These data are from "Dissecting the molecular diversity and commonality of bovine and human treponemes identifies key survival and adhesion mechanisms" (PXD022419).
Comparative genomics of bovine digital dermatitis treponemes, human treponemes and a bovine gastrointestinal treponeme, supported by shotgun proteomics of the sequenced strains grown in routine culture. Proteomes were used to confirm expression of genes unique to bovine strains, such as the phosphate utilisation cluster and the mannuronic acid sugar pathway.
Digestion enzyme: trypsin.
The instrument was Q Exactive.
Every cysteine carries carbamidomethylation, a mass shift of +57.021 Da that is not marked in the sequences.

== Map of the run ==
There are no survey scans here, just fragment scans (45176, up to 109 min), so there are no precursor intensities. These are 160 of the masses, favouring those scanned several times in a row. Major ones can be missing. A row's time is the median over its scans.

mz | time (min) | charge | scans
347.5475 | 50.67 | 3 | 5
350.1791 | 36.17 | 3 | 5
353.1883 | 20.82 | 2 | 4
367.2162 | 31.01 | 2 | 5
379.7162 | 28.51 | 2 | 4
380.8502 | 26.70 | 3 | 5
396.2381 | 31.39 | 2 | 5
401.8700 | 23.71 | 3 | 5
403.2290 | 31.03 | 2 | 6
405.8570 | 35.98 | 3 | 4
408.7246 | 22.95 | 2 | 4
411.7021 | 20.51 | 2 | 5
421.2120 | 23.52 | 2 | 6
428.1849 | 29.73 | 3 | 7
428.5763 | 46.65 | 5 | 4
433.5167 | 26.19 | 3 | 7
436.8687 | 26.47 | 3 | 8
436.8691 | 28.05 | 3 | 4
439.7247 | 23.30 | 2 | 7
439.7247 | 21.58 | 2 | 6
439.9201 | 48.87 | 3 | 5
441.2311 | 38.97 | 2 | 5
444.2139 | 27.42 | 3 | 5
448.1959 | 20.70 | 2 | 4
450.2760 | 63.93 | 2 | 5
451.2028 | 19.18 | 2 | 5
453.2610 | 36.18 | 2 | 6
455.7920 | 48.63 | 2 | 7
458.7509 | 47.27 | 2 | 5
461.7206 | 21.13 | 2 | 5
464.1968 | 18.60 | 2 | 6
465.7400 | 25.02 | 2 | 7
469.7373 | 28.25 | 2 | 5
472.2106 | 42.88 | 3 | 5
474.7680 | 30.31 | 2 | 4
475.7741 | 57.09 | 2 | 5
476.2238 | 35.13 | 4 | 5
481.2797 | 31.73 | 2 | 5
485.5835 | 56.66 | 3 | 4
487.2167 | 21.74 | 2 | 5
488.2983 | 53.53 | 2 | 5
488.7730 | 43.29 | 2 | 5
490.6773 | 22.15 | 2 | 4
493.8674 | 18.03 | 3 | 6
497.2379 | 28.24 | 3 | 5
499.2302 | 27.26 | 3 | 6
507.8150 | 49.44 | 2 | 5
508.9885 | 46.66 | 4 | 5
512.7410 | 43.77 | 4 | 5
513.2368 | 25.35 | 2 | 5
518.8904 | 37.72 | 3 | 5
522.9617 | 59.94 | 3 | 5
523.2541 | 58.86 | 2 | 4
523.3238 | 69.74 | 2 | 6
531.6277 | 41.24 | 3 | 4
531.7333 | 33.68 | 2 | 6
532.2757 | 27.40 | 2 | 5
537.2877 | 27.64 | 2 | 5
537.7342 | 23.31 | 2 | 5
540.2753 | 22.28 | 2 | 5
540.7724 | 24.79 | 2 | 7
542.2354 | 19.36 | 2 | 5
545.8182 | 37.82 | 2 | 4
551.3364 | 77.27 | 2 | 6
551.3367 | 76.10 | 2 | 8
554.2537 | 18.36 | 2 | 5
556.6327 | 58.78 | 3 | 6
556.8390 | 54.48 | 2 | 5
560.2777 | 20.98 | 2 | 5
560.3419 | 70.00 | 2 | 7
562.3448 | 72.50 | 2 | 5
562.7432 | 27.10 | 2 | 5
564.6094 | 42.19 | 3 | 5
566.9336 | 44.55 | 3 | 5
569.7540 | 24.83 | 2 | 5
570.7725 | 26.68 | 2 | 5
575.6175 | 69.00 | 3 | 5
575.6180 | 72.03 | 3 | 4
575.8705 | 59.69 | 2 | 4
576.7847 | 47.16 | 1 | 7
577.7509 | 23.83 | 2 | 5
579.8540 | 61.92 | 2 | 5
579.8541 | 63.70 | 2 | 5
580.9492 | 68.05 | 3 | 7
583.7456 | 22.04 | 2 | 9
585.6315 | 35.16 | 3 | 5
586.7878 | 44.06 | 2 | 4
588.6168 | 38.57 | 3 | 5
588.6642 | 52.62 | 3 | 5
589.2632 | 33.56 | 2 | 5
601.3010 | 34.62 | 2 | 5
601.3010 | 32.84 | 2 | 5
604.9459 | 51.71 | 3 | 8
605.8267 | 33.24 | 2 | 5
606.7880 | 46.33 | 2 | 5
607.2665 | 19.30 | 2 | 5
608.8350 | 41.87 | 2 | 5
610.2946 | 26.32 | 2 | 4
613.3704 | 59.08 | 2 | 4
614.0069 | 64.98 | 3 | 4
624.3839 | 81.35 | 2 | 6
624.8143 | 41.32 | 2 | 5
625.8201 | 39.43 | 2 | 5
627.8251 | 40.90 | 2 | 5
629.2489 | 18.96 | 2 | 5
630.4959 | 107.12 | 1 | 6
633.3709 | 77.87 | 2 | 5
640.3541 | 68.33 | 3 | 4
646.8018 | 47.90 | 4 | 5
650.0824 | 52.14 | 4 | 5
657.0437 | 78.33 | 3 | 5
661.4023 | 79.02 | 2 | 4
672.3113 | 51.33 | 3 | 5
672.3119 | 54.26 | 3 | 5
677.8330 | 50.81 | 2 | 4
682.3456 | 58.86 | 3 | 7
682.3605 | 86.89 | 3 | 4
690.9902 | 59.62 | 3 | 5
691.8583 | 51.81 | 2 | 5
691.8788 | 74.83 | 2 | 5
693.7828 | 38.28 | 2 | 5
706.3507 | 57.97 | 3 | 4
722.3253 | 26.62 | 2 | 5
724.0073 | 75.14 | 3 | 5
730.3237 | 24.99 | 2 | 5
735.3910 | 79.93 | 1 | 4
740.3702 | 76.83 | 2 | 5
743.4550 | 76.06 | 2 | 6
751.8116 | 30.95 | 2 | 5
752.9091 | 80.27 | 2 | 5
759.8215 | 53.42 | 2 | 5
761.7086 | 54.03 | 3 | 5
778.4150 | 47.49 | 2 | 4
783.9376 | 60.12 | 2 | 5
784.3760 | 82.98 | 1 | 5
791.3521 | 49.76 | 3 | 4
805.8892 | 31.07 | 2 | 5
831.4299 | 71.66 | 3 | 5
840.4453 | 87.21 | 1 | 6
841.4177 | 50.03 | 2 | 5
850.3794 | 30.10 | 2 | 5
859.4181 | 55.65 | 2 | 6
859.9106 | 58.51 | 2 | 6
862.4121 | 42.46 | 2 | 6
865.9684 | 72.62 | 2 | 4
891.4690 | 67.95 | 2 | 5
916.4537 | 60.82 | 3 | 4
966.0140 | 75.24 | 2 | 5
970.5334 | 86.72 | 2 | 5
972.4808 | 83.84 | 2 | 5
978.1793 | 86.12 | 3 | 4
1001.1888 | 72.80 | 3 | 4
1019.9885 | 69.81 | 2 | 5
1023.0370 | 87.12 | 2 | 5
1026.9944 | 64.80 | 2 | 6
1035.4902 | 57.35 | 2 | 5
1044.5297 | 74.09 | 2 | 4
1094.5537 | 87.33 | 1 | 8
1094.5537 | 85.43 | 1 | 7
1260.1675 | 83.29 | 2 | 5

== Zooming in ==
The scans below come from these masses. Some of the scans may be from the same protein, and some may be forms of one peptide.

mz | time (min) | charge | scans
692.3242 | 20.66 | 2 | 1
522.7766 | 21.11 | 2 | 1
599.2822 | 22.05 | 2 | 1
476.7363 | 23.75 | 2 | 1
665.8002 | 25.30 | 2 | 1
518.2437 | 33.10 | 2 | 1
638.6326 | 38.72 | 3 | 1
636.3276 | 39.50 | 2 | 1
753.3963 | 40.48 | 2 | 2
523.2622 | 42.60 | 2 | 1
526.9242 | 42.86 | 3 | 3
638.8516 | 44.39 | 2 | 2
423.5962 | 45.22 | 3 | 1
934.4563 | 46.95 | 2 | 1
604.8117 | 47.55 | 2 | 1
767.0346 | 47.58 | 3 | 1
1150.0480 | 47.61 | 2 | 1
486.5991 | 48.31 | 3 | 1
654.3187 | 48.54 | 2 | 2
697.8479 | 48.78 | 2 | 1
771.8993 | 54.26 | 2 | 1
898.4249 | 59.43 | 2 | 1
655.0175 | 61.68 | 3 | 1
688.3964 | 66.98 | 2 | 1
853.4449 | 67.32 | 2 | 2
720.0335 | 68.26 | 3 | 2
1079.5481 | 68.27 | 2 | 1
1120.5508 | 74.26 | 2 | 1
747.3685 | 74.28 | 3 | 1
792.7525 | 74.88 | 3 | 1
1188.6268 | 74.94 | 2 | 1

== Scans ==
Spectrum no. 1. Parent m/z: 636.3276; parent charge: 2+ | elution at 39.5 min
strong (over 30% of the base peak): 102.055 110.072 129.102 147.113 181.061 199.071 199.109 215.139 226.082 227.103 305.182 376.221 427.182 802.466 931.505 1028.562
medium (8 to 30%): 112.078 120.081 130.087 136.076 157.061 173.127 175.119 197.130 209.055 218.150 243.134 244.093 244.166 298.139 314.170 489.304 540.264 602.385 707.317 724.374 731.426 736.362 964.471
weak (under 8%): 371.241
Leading candidate: ENPEAEIIASAK
Reliability: 99%
From: Metallo-beta-lactamase (TPE_1223, S5ZZK3, Treponema pedis)
Identified fragments: 102.06 a1 | 129.10 y1-H2O | 130.09 y1-NH3 | 147.11 y1 | 199.11 internal-PE-CO | 215.14 internal-EI-CO | 218.15 y2 | 226.08 b2-H2O | 227.10 internal-PE | 243.13 internal-EI | 244.09 b2 | 298.14 internal-PEA | 305.18 y3 | 314.17 internal-AEI | 376.22 y4 | 427.18 internal-PEAE | 489.30 y5 | 540.26 internal-PEAEI | 602.39 y6 | 731.43 y7 | 802.47 y8 | 931.51 y9 | 1028.56 y10

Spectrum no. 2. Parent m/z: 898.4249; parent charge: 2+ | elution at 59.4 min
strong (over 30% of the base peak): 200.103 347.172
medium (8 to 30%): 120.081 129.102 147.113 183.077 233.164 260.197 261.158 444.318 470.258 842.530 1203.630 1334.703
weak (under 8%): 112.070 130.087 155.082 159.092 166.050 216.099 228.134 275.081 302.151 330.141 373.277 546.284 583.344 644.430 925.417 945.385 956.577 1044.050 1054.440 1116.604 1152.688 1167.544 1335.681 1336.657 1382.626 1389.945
Leading candidate: LNWTNLESYEWQGR
Reliability: 90%
From: Metallo-beta-lactamase (TPE_1223, S5ZZK3, Treponema pedis)
Identified fragments: 159.09 W immonium | 228.13 b2 | 546.28 y4 | 925.42 y7 | 1054.44 y8 | 1167.54 y9 | 1382.63 y11
Probably mixed in: AQFIMSCNPTSLAILK/2 at m/z 897.47, with 147.11 y1 | 200.10 b2 | 260.20 y2 | 347.17 b3 | 373.28 y3 | 444.32 y4 | 644.43 y6 | 842.53 y8 | 956.58 y9 | 1116.60 y10

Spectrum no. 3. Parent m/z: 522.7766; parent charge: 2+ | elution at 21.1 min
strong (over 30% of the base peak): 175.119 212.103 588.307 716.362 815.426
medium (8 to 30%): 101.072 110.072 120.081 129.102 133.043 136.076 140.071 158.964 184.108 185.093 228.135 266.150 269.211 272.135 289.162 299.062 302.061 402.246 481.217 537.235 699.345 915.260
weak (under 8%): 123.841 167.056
Leading candidate: QTVQGEINR
Reliability: 99%
From: Uncharacterized protein (TPE_2544, S6A522, Treponema pedis)
Identified fragments: 101.07 a1 | 175.12 y1 | 212.10 b2-H2O | 228.14 internal-VQ | 266.15 y4++ | 272.14 y2-NH3 | 289.16 y2 | 402.25 y3 | 588.31 y5 | 699.35 y6-NH3 | 716.36 y6 | 815.43 y7

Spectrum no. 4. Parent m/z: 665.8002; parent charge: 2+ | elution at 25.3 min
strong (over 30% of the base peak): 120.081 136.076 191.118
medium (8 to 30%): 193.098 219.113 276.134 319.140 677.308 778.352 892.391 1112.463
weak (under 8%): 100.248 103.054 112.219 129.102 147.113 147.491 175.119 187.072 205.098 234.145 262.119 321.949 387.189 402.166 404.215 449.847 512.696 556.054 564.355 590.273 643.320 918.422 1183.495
Leading candidate: FAGYNTSGEQEK
Reliability: 99%
From: Metallo-beta-lactamase (TPE_1223, S5ZZK3, Treponema pedis)
Identified fragments: 120.08 F immonium | 129.10 y1-H2O | 136.08 Y immonium | 147.11 y1 | 187.07 internal-GE | 191.12 a2 | 219.11 b2 | 276.13 b3 | 387.19 y3-NH3 | 404.22 y3 | 590.27 y5 | 677.31 y6 | 778.35 y7 | 892.39 y8

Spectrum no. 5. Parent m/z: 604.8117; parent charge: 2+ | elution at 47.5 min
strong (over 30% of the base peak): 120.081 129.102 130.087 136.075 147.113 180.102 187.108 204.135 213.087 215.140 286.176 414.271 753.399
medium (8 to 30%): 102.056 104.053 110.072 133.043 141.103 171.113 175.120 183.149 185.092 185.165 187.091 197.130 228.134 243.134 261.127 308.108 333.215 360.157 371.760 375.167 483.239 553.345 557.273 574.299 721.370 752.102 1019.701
Leading candidate: IM[Oxidation]NLFCPIGK
Reliability: 99%
From: Transcription termination factor Rho (rho, S6A8L5, Treponema pedis)
Identified fragments: 104.05 M immonium | 120.08 F immonium | 129.10 y1-H2O | 130.09 y1-NH3 | 133.04 C(cam) immonium | 147.11 y1 | 187.11 y2-NH3 | 197.13 b2-CH4SO | 204.14 y2 | 261.13 b2 | 375.17 b3 | 414.27 y4 | 557.27 y5-NH3 | 574.30 y5 | 721.37 y6

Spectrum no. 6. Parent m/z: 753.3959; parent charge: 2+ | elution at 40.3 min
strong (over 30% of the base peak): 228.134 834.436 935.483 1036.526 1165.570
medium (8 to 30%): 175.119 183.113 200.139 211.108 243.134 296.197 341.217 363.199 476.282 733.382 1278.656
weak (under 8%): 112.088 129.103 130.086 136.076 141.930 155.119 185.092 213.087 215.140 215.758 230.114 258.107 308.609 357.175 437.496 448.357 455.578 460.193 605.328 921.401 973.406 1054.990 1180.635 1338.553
Leading candidate: LNLETTTQEISTR
Reliability: 99%
From: Transcription termination factor Rho (rho, S6A8L5, Treponema pedis)
Identified fragments: 112.09 R-NH3 immonium | 175.12 y1 | 200.14 a2 | 211.11 b2-NH3 | 215.14 internal-LE-CO | 228.13 b2 | 230.11 internal-TQ | 243.13 internal-LE | 258.11 internal-QE | 341.22 b3 | 357.18 internal-NLE | 363.20 y3 | 476.28 y4 | 605.33 y5 | 733.38 y6 | 834.44 y7 | 935.48 y8 | 1036.53 y9 | 1165.57 y10 | 1278.66 y11

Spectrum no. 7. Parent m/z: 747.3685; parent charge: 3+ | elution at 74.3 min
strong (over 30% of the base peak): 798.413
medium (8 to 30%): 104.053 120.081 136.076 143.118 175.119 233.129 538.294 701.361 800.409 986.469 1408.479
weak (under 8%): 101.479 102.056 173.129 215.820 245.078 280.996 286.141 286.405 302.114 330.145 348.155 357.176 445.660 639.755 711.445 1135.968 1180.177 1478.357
Leading candidate: AGLDAVIEGIDEAGMPYSIYR
Reliability: 90%
From: Metallo-beta-lactamase (TPE_1223, S5ZZK3, Treponema pedis)
Identified fragments: 102.06 E immonium | 104.05 M immonium | 136.08 Y immonium | 175.12 y1 | 245.08 internal-DE | 286.14 internal-GLD | 330.15 internal-PYS-H2O | 348.16 internal-PYS | 357.18 b4 | 538.29 y4 | 701.36 y5 | 798.41 y6 | 986.47 y8

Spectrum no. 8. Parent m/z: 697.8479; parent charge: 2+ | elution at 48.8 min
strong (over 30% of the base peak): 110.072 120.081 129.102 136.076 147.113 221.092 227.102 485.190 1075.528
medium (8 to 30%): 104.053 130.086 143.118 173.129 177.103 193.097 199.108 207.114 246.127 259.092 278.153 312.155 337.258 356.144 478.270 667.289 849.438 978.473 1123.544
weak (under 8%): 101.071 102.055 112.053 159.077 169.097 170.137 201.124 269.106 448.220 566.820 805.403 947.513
Leading candidate: YGVPEEEISLMK
Reliability: 99%
From: Transcription termination factor Rho (rho, S6A8L5, Treponema pedis)
Identified fragments: 102.06 E immonium | 104.05 M immonium | 129.10 y1-H2O | 130.09 y1-NH3 | 136.08 Y immonium | 147.11 y1 | 173.13 internal-IS-CO | 193.10 a2 | 199.11 internal-PE-CO | 201.12 internal-IS | 221.09 b2 | 227.10 internal-PE | 259.09 internal-EE | 278.15 y2 | 356.14 internal-PEE | 478.27 y4 | 485.19 internal-PEEE | 849.44 y7 | 978.47 y8 | 1075.53 y9

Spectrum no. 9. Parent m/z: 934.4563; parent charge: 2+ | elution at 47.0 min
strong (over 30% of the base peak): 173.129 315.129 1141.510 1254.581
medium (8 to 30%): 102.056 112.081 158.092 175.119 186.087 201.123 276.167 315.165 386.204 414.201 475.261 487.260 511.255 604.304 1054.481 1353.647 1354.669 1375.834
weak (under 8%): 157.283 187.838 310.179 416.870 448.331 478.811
Leading candidate: TVNAEVISSTFDEQATR
Reliability: 99%
From: Transcription termination factor Rho (rho, S6A8L5, Treponema pedis)
Identified fragments: 102.06 E immonium | 158.09 y1-NH3 | 173.13 a2 | 175.12 y1 | 186.09 internal-NA | 201.12 b2 | 276.17 y2 | 315.13 internal-NAE | 315.17 b3 | 386.20 b4 | 475.26 y4 | 604.30 y5 | 1054.48 y9 | 1141.51 y10 | 1254.58 y11 | 1353.65 y12

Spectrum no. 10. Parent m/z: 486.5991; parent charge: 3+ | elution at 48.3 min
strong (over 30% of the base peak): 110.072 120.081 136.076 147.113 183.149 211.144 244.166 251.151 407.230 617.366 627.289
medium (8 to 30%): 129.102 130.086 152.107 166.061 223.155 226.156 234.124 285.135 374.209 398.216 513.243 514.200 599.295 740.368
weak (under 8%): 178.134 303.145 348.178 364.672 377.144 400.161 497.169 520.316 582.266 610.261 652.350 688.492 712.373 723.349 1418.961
Leading candidate: IHFDNLTPLYPK
Reliability: 99%
From: Transcription termination factor Rho (rho, S6A8L5, Treponema pedis)
Identified fragments: 110.07 H immonium | 120.08 F immonium | 129.10 y1-H2O | 130.09 y1-NH3 | 136.08 Y immonium | 147.11 y1 | 183.15 internal-PL-CO | 211.14 internal-PL | 223.16 a2 | 226.16 y2-H2O | 244.17 y2 | 251.15 b2 | 285.14 internal-HF | 374.21 internal-PLY | 377.14 internal-FDN | 398.22 b3 | 400.16 internal-HFD | 407.23 y3 | 513.24 b4 | 520.32 y4 | 599.30 b10-NH3++ | 610.26 b5-NH3 | 617.37 y5 | 627.29 b5 | 723.35 b6-NH3 | 740.37 b6

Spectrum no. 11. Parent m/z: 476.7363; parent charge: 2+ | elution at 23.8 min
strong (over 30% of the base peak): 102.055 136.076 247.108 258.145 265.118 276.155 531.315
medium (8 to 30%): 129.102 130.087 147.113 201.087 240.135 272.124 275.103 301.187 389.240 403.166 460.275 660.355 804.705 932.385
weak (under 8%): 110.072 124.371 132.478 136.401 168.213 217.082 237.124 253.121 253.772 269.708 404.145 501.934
Leading candidate: EYEAAIEK
Reliability: 99%
From: Metallo-beta-lactamase (TPE_1223, S5ZZK3, Treponema pedis)
Identified fragments: 102.06 a1 | 129.10 y1-H2O | 130.09 y1-NH3 | 136.08 Y immonium | 147.11 y1 | 201.09 internal-EA | 258.15 y2-H2O | 265.12 a2 | 272.12 internal-EAA | 275.10 b2-H2O | 276.16 y2 | 389.24 y3 | 404.15 b3-H2O | 460.28 y4 | 531.32 y5 | 660.36 y6

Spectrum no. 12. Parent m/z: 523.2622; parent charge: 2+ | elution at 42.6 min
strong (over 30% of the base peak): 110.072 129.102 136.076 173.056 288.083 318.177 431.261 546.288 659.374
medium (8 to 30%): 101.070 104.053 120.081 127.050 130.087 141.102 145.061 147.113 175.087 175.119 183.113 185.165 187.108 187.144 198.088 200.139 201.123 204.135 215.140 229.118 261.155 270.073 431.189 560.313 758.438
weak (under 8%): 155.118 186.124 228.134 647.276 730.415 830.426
Leading candidate: DGDVLDLGGGK
Reliability: 99%
From: Metallo-beta-lactamase (TPE_1223, S5ZZK3, Treponema pedis)
Identified fragments: 129.10 y1-H2O | 130.09 y1-NH3 | 145.06 a2 | 147.11 y1 | 173.06 b2 | 186.12 y2-H2O | 187.11 y2-NH3 | 201.12 internal-LD-CO | 204.14 y2 | 228.13 internal-LGG | 229.12 internal-LD | 261.16 y3 | 270.07 b3-H2O | 288.08 b3 | 318.18 y4 | 431.26 y5 | 546.29 y6 | 659.37 y7 | 758.44 y8

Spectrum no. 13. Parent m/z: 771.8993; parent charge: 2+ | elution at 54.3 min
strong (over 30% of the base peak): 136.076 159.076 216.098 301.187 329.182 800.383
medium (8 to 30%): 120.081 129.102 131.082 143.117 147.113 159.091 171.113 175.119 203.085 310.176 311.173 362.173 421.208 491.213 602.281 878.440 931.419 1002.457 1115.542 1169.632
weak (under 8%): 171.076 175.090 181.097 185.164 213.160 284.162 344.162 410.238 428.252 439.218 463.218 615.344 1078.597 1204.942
Leading candidate: SAGLVLAMPTYEYK
Reliability: 99%
From: Metallo-beta-lactamase (TPE_1223, S5ZZK3, Treponema pedis)
Identified fragments: 129.10 y1-H2O | 131.08 a2 | 136.08 Y immonium | 143.12 internal-GL-CO | 147.11 y1 | 159.08 b2 | 171.11 internal-GL | 175.09 internal-AM-CO | 185.16 internal-LV-CO | 203.09 internal-AM | 213.16 internal-LV | 216.10 b3 | 301.19 a4 | 310.18 y2 | 311.17 b4-H2O | 329.18 b4 | 344.16 internal-PTY-H2O | 362.17 internal-PTY | 410.24 b5-H2O | 421.21 y3-H2O | 428.25 b5 | 439.22 y3 | 491.21 internal-PTYE | 602.28 y4 | 800.38 y6 | 931.42 y7 | 1002.46 y8 | 1115.54 y9

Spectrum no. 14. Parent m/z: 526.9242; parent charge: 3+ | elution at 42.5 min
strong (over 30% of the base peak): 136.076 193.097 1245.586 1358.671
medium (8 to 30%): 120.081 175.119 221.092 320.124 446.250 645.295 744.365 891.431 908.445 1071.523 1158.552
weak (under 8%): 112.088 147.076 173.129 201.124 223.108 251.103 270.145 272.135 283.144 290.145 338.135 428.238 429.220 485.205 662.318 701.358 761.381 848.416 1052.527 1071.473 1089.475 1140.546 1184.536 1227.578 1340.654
Leading candidate: GYISSYFVTDRDR
Reliability: 99%
From: Chaperonin GroEL (groEL, A0AA87TFM2, Treponema medium)
Identified fragments: 112.09 R-NH3 immonium | 120.08 F immonium | 136.08 Y immonium | 173.13 internal-IS-CO | 175.12 y1 | 193.10 a2 | 201.12 internal-IS | 221.09 b2 | 223.11 internal-SY-CO | 251.10 internal-SY | 272.14 y2-H2O | 290.15 y2 | 320.12 internal-SSY-H2O | 338.14 internal-SSY | 428.24 y3-H2O | 429.22 y3-NH3 | 446.25 y3 | 485.21 internal-SSYF | 645.30 y5-NH3 | 662.32 y5 | 744.37 y6-NH3 | 761.38 y6 | 891.43 y7-NH3 | 1071.52 y8 | 1140.55 y9-H2O | 1158.55 y9 | 1227.58 y10-H2O | 1245.59 y10 | 1340.65 y11-H2O | 1358.67 y11

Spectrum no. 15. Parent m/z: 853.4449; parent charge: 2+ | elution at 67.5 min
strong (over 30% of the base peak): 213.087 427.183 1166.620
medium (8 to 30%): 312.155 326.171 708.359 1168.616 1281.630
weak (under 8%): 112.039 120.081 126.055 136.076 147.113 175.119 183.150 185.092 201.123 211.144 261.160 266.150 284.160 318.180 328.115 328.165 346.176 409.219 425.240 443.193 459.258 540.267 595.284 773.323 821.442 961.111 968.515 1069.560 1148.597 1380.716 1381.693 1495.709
Leading candidate: IPDVDPTFILGEAYR
Reliability: 99%
From: Metallo-beta-lactamase (TPE_1223, S5ZZK3, Treponema pedis)
Identified fragments: 120.08 F immonium | 136.08 Y immonium | 175.12 y1 | 183.15 a2 | 185.09 internal-PD-CO | 211.14 b2 | 213.09 internal-PD | 261.16 internal-FI | 312.16 internal-PDV | 326.17 b3 | 328.17 internal-PTF-H2O | 346.18 internal-PTF | 409.22 y3 | 425.24 b4 | 427.18 internal-PDVD | 459.26 internal-PTFI | 540.27 b5 | 595.28 y5 | 708.36 y6 | 821.44 y7 | 968.52 y8 | 1069.56 y9 | 1148.60 y10-H2O | 1166.62 y10 | 1168.62 b11 | 1380.72 y12

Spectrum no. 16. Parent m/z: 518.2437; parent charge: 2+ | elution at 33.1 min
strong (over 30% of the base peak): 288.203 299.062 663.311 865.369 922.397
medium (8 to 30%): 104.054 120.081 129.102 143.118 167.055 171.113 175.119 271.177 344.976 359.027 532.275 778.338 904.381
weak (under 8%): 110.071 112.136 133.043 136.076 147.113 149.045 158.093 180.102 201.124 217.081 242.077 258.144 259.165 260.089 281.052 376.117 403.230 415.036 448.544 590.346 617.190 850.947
Leading candidate: unassigned

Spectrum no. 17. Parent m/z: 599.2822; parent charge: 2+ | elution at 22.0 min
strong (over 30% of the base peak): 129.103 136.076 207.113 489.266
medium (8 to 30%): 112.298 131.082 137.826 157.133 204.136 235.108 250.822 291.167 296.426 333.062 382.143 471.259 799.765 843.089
Leading candidate: AYNQTMPTSGK
Reliability: 85%
From: Transcription termination factor Rho (rho, S6A8L5, Treponema pedis)
Identified fragments: 129.10 y1-H2O | 136.08 Y immonium | 204.14 y2 | 207.11 a2 | 235.11 b2 | 291.17 y3 | 471.26 y5-H2O | 489.27 y5

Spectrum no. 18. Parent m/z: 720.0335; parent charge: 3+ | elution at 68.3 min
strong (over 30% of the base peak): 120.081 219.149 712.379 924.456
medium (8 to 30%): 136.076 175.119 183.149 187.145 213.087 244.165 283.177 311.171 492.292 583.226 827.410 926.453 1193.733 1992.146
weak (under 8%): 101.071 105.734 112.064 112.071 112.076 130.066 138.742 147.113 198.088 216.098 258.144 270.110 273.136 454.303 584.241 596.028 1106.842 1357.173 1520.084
Leading candidate: GGTIFASGSLETLPDGYGFLR
Reliability: 90%
From: Transcription termination factor Rho (rho, S6A8L5, Treponema pedis)
Identified fragments: 120.08 F immonium | 136.08 Y immonium | 175.12 y1 | 198.09 b3-H2O | 213.09 internal-PD | 216.10 b3 | 258.14 internal-GSL | 270.11 internal-PDG | 311.17 b4-H2O | 492.29 y4 | 712.38 y6 | 827.41 y7 | 924.46 y8

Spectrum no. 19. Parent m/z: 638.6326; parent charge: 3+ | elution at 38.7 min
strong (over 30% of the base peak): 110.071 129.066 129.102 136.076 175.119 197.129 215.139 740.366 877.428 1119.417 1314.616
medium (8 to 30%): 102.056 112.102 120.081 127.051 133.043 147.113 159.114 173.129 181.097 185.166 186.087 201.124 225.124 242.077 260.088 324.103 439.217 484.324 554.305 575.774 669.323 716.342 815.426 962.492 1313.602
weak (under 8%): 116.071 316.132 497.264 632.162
Leading candidate: EIGDSVYCIHADIHER
Reliability: 90%
From: Metallo-beta-lactamase (TPE_1223, S5ZZK3, Treponema pedis)
Identified fragments: 102.06 a1 | 110.07 H immonium | 133.04 C(cam) immonium | 136.08 Y immonium | 175.12 y1 | 215.14 a2 | 225.12 b2-H2O | 242.08 internal-GDS-H2O | 260.09 internal-GDS | 324.10 internal-YC | 439.22 y7++ | 554.31 y4 | 575.77 y9++ | 669.32 y5 | 740.37 y6 | 877.43 y7 | 1313.60 y10

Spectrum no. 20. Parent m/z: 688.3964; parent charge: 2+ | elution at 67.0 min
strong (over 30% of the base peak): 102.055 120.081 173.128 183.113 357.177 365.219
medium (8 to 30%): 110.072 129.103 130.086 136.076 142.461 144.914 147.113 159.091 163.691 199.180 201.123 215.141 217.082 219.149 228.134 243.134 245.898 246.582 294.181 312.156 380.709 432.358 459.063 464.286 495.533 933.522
Leading candidate: ISELENLIVAFK
Reliability: 99%
From: Uncharacterized protein (TPE_2544, S6A522, Treponema pedis)
Identified fragments: 102.06 E immonium | 120.08 F immonium | 129.10 y1-H2O | 130.09 y1-NH3 | 147.11 y1 | 173.13 a2 | 183.11 b2-H2O | 201.12 b2 | 215.14 internal-EL-CO | 217.08 internal-SE | 228.13 internal-NL | 243.13 internal-EL | 294.18 y2 | 312.16 b3-H2O | 357.18 internal-LEN | 365.22 y3 | 464.29 y4

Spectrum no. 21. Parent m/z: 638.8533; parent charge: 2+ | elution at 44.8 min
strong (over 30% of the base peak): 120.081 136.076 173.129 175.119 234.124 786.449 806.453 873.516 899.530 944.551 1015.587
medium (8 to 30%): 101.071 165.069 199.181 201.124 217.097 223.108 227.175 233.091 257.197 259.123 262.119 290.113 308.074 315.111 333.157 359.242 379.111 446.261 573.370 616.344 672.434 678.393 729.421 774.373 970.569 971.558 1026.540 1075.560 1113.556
Leading candidate: NFAASNVTILAR
Reliability: 99%
From: Acetyltransferase (TPE_0296, S5ZJR4, Treponema pedis)
Identified fragments: 120.08 F immonium | 175.12 y1 | 234.12 a2 | 262.12 b2 | 333.16 b3 | 359.24 y3 | 573.37 y5 | 672.43 y6 | 873.52 y8 | 944.55 y9 | 1015.59 y10

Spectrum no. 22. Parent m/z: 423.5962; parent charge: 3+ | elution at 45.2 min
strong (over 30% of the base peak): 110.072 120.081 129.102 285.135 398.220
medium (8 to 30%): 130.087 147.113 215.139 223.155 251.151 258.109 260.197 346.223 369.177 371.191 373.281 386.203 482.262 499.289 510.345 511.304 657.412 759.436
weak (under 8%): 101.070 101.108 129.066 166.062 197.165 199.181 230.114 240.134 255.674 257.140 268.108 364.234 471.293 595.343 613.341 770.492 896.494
Leading candidate: KQEIIFHILK
Reliability: 99%
From: Transcription termination factor Rho (rho, S6A8L5, Treponema pedis)
Identified fragments: 101.07 Q immonium | 101.11 a1 | 110.07 H immonium | 120.08 F immonium | 129.10 y1-H2O | 130.09 y1-NH3 | 147.11 y1 | 223.16 internal-HI-CO | 230.11 internal-QE-CO | 240.13 b2-NH3 | 251.15 internal-HI | 255.67 y4++ | 257.14 internal-FH-CO | 258.11 internal-QE | 260.20 y2 | 285.14 internal-FH | 364.23 internal-HIL | 369.18 b3-NH3 | 371.19 internal-QEI | 373.28 y3 | 386.20 b3 | 398.22 internal-IFH | 471.29 a4 | 482.26 b4-NH3 | 499.29 b4 | 510.35 y4 | 511.30 internal-IIFH | 595.34 b5-NH3 | 657.41 y5 | 759.44 b6 | 770.49 y6 | 896.49 b7

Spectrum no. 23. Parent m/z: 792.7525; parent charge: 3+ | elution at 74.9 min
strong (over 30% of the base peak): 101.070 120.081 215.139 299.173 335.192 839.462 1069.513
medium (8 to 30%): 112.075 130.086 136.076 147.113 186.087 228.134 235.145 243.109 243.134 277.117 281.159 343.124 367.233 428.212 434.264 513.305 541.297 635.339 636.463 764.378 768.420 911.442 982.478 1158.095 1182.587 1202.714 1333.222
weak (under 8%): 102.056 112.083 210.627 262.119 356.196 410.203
Leading candidate: IEQGIINALNQLSAFENSVSTK
Reliability: 99%
From: Uncharacterized protein (TPE_2544, S6A522, Treponema pedis)
Identified fragments: 101.07 Q immonium | 102.06 E immonium | 120.08 F immonium | 130.09 y1-NH3 | 147.11 y1 | 186.09 internal-QG | 215.14 a2 | 228.13 internal-IN | 243.11 internal-NQ | 243.13 b2 | 277.12 internal-FE | 299.17 internal-QGI | 335.19 y3 | 410.20 b4-H2O | 428.21 b4 | 434.26 y4 | 513.31 a5 | 541.30 b5 | 635.34 y6 | 764.38 y7 | 768.42 b7 | 839.46 b8 | 911.44 y8 | 982.48 y9 | 1069.51 y10 | 1182.59 y11

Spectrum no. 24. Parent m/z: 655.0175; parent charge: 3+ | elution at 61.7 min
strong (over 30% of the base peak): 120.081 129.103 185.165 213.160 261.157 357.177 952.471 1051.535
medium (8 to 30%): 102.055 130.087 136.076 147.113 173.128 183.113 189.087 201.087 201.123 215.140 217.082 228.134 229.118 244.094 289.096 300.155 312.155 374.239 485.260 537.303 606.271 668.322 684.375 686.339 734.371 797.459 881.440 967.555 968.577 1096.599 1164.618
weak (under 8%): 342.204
Against scan 20, this peptide measures about 587.25 Da heavier. Recurring here: that scan's b2 and y1. Moved by the same mass: scan 20's y2 to 881.44 (y7 here), y3 to 952.47 (y8 here), y4 to 1051.54 (y9 here).
Leading candidate: ISELENLIVAFKDDQTK
Reliability: 99%
From: Uncharacterized protein (TPE_2544, S6A522, Treponema pedis)
Identified fragments: 102.06 E immonium | 120.08 F immonium | 129.10 y1-H2O | 130.09 y1-NH3 | 147.11 y1 | 173.13 a2 | 183.11 b2-H2O | 201.12 b2 | 312.16 b3-H2O | 357.18 internal-LEN | 606.27 y5 | 668.32 b6-H2O | 686.34 b6 | 734.37 y6 | 881.44 y7 | 952.47 y8 | 1051.54 y9 | 1164.62 y10

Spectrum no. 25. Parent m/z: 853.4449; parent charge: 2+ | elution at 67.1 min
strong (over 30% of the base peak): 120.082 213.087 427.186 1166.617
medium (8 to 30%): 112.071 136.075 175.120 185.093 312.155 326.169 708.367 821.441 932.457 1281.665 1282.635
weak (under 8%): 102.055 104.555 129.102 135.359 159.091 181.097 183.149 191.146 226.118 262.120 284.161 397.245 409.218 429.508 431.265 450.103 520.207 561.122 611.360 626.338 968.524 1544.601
The same precursor as scan 15 and at about the same time. Shared peaks include that scan's b3, y1, y3, y6, y7, y8 and y10.
Leading candidate: IPDVDPTFILGEAYR
Reliability: 99%
From: Metallo-beta-lactamase (TPE_1223, S5ZZK3, Treponema pedis)
Identified fragments: 102.06 E immonium | 120.08 F immonium | 136.08 Y immonium | 175.12 y1 | 183.15 a2 | 185.09 internal-PD-CO | 213.09 internal-PD | 312.16 internal-PDV | 326.17 b3 | 409.22 y3 | 431.27 internal-FILG | 708.37 y6 | 821.44 y7 | 968.52 y8 | 1166.62 y10 | 1281.67 y11

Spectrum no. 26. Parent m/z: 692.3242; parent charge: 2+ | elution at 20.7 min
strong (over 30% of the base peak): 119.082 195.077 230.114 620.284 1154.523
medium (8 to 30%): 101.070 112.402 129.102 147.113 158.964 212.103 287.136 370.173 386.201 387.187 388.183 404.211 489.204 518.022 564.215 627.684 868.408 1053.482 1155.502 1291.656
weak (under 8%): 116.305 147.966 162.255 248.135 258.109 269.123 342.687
Leading candidate: TQTGQTFSEQEK
Reliability: 99%
From: Uncharacterized protein (TPE_2544, S6A522, Treponema pedis)
Identified fragments: 101.07 Q immonium | 129.10 y1-H2O | 147.11 y1 | 212.10 b2-H2O | 230.11 b2 | 258.11 internal-EQ | 269.12 internal-QTG-H2O | 287.14 internal-QTG | 370.17 b4-H2O | 386.20 y3-H2O | 387.19 y3-NH3 | 388.18 b4 | 404.21 y3 | 620.28 y5 | 868.41 y7 | 1053.48 y9 | 1154.52 y10

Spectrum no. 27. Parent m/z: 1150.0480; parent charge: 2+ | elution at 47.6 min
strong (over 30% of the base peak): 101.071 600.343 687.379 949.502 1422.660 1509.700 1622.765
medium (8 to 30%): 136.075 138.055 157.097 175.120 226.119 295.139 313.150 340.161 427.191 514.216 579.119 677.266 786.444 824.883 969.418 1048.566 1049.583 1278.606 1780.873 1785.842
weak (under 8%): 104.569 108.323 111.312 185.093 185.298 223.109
Leading candidate: SPQNSYLSGSDDVYVSPSQIR
Reliability: 99%
From: Transcription termination factor Rho (rho, S6A8L5, Treponema pedis)
Identified fragments: 101.07 Q immonium | 136.08 Y immonium | 157.10 a2 | 175.12 y1 | 185.09 b2 | 226.12 internal-PQ | 295.14 b3-H2O | 313.15 b3 | 340.16 internal-PQN | 427.19 b4 | 514.22 b5 | 600.34 y5 | 687.38 y6 | 786.44 y7 | 949.50 y8 | 1048.57 y9 | 1278.61 y11 | 1422.66 y13 | 1509.70 y14 | 1622.77 y15 | 1785.84 y16

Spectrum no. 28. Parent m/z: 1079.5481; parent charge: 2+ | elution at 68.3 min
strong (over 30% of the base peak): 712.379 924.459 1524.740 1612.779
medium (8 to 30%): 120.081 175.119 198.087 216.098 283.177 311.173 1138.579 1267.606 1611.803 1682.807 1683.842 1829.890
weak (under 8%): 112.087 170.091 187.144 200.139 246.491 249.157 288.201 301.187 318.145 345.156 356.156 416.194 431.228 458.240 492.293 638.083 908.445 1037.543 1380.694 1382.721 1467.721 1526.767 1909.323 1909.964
Same neutral mass as scan 18, in a different charge state and at about the same time. Shared peaks include that scan's b3, y1, y4, y6 and y8.
Leading candidate: GGTIFASGSLETLPDGYGFLR
Reliability: 99%
From: Transcription termination factor Rho (rho, S6A8L5, Treponema pedis)
Identified fragments: 112.09 R-NH3 immonium | 120.08 F immonium | 175.12 y1 | 198.09 b3-H2O | 216.10 b3 | 288.20 y2 | 311.17 b4-H2O | 458.24 b5-H2O | 492.29 y4 | 712.38 y6 | 924.46 y8 | 1037.54 y9 | 1138.58 y10 | 1380.69 y12 | 1467.72 y13 | 1524.74 y14 | 1611.80 y15 | 1682.81 y16 | 1829.89 y17

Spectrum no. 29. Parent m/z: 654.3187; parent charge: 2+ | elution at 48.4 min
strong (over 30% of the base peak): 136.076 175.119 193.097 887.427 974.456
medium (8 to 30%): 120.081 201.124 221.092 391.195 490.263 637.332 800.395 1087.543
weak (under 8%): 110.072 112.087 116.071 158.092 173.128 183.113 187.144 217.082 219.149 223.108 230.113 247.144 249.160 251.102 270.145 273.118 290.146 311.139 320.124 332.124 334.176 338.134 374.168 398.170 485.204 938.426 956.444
Against scan 14, the neutral mass is about 271.13 Da lighter. Recurring here: that scan's b2, y1 and y2. Moved by the same mass: that scan's y5 to 391.20 (y3 here), y6 to 490.26 (y4 here), y8 to 800.40 (y6 here), y9 to 887.43 (y7 here), y10 to 974.46 (y8 here).
Leading candidate: GYISSYFVTDR
Reliability: 99%
From: Chaperonin GroEL (groEL, A0AA87TFM2, Treponema medium)
Identified fragments: 112.09 R-NH3 immonium | 120.08 F immonium | 136.08 Y immonium | 158.09 y1-NH3 | 173.13 internal-IS-CO | 175.12 y1 | 183.11 internal-IS-H2O | 193.10 a2 | 201.12 internal-IS | 217.08 internal-TD | 219.15 internal-FV-CO | 221.09 b2 | 223.11 internal-SY-CO | 247.14 internal-FV | 251.10 internal-SY | 273.12 y2-NH3 | 290.15 y2 | 311.14 internal-YF | 320.12 internal-SSY-H2O | 334.18 b3 | 338.13 internal-SSY | 374.17 y3-NH3 | 391.20 y3 | 398.17 internal-SYF | 485.20 internal-SSYF | 490.26 y4 | 637.33 y5 | 800.40 y6 | 887.43 y7 | 956.44 y8-H2O | 974.46 y8 | 1087.54 y9

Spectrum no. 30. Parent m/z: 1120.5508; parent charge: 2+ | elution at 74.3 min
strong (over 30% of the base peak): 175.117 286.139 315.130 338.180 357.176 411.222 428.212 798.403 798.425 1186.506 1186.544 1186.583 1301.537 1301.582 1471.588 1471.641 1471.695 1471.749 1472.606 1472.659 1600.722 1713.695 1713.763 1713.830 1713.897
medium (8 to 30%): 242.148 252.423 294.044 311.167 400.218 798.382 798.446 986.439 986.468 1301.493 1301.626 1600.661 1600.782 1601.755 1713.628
Same neutral mass as scan 7, at another charge and at about the same time. Recurring here: that scan's b4, y1, y6 and y8.
Leading candidate: AGLDAVIEGIDEAGMPYSIYR
Reliability: 99%
From: Metallo-beta-lactamase (TPE_1223, S5ZZK3, Treponema pedis)
Identified fragments: 175.12 y1 | 242.15 b3 | 286.14 internal-GLD | 338.18 y2 | 357.18 b4 | 400.22 a5 | 428.21 b5 | 798.43 y6 | 986.47 y8 | 1186.54 y10 | 1301.58 y11 | 1471.70 y13 | 1600.72 y14 | 1713.83 y15

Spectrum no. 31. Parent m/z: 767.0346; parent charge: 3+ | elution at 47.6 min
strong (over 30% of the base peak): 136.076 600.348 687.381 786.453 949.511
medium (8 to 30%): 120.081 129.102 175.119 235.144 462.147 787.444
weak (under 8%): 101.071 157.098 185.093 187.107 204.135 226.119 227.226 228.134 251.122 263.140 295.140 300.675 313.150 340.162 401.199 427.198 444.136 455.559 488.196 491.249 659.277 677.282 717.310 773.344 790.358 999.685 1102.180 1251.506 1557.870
The same neutral mass as scan 27, at another charge and at about the same time. Recurring here: that scan's b2, b3, b4, y1, y5, y6, y7 and y8.
Leading candidate: SPQNSYLSGSDDVYVSPSQIR
Reliability: 99%
From: Transcription termination factor Rho (rho, S6A8L5, Treponema pedis)
Identified fragments: 101.07 Q immonium | 136.08 Y immonium | 157.10 a2 | 175.12 y1 | 185.09 b2 | 187.11 internal-VS | 226.12 internal-PQ | 235.14 internal-VY-CO | 263.14 internal-VY | 295.14 b3-H2O | 300.68 y5++ | 313.15 b3 | 340.16 internal-PQN | 427.20 b4 | 600.35 y5 | 659.28 b6-H2O | 677.28 b6 | 687.38 y6 | 773.34 b7-NH3 | 786.45 y7 | 790.36 b7 | 949.51 y8 | 1251.51 b12

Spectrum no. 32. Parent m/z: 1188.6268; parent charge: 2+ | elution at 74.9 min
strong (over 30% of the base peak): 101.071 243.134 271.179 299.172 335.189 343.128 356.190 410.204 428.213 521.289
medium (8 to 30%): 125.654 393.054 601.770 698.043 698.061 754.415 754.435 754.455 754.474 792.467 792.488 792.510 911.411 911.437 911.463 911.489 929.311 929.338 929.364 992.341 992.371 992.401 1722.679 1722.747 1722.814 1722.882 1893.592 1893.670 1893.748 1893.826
Same neutral mass as scan 23, at another charge and at about the same time. The peaks in common include scan 23's b2, b4, y3 and y8.
Leading candidate: IEQGIINALNQLSAFENSVSTK
Reliability: 90%
From: Uncharacterized protein (TPE_2544, S6A522, Treponema pedis)
Identified fragments: 101.07 Q immonium | 243.13 b2 | 299.17 internal-QGI | 335.19 y3 | 356.19 internal-LNQ | 410.20 b4-H2O | 428.21 b4 | 521.29 y5 | 911.44 y8 | 1722.88 y16

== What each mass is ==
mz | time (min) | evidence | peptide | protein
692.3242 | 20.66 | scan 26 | TQTGQTFSEQEK | Uncharacterized protein (S6A522)
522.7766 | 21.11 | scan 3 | QTVQGEINR | Uncharacterized protein (S6A522)
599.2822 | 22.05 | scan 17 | AYNQTMPTSGK | rho
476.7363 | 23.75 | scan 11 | EYEAAIEK | Metallo-beta-lactamase (S5ZZK3)
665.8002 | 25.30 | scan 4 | FAGYNTSGEQEK | Metallo-beta-lactamase (S5ZZK3)
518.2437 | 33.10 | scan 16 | unknown | -
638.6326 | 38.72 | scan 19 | EIGDSVYCIHADIHER | Metallo-beta-lactamase (S5ZZK3)
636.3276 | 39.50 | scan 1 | ENPEAEIIASAK | Metallo-beta-lactamase (S5ZZK3)
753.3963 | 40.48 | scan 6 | LNLETTTQEISTR | rho
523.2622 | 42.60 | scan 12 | DGDVLDLGGGK | Metallo-beta-lactamase (S5ZZK3)
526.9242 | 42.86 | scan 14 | GYISSYFVTDRDR | groEL
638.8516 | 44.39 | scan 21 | NFAASNVTILAR | Acetyltransferase (S5ZJR4)
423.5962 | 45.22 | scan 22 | KQEIIFHILK | rho
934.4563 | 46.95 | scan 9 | TVNAEVISSTFDEQATR | rho
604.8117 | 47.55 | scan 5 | IM[Oxidation]NLFCPIGK | rho
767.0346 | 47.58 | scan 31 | SPQNSYLSGSDDVYVSPSQIR | rho
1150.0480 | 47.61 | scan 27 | SPQNSYLSGSDDVYVSPSQIR | rho
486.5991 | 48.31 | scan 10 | IHFDNLTPLYPK | rho
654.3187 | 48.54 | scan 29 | GYISSYFVTDR | groEL
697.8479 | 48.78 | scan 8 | YGVPEEEISLMK | rho
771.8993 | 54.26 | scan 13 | SAGLVLAMPTYEYK | Metallo-beta-lactamase (S5ZZK3)
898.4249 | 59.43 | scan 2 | LNWTNLESYEWQGR | Metallo-beta-lactamase (S5ZZK3)
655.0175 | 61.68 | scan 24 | ISELENLIVAFKDDQTK | Uncharacterized protein (S6A522)
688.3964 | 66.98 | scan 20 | ISELENLIVAFK | Uncharacterized protein (S6A522)
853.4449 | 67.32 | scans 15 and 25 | IPDVDPTFILGEAYR | Metallo-beta-lactamase (S5ZZK3)
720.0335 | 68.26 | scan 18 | GGTIFASGSLETLPDGYGFLR | rho
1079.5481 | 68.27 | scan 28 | GGTIFASGSLETLPDGYGFLR | rho
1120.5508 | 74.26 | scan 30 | AGLDAVIEGIDEAGMPYSIYR | Metallo-beta-lactamase (S5ZZK3)
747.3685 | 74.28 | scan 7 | AGLDAVIEGIDEAGMPYSIYR | Metallo-beta-lactamase (S5ZZK3)
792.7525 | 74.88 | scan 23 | IEQGIINALNQLSAFENSVSTK | Uncharacterized protein (S6A522)
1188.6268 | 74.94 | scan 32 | IEQGIINALNQLSAFENSVSTK | Uncharacterized protein (S6A522)

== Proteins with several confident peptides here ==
- Scans 1, 2, 4, 7, 11, 12, 13, 15, 19, 25 and 30: 9 peptides of Metallo-beta-lactamase (TPE_1223, S5ZZK3, Treponema pedis). These scans cover residues 5-20, 98-109, 129-139, 250-261, 276-325 and 362-383 of its 408 residues.
- Scans 3, 20, 23, 24, 26 and 32: 5 peptides of Uncharacterized protein (TPE_2544, S6A522, Treponema pedis). These scans cover residues 42-80 and 87-107 of its 204 residues.
- Scans 5, 6, 8, 9, 10, 17, 18, 22, 27, 28 and 31: 9 peptides of Transcription termination factor Rho (rho, S6A8L5, Treponema pedis). These scans cover residues 127-148, 154-195, 239-250, 253-275, 327-343 and 378-388 of its 529 residues.
- Scans 14 and 29: 2 peptides of Chaperonin GroEL (groEL, A0AA87TFM2, Treponema medium). These scans cover residues 197-209 of its 544 residues.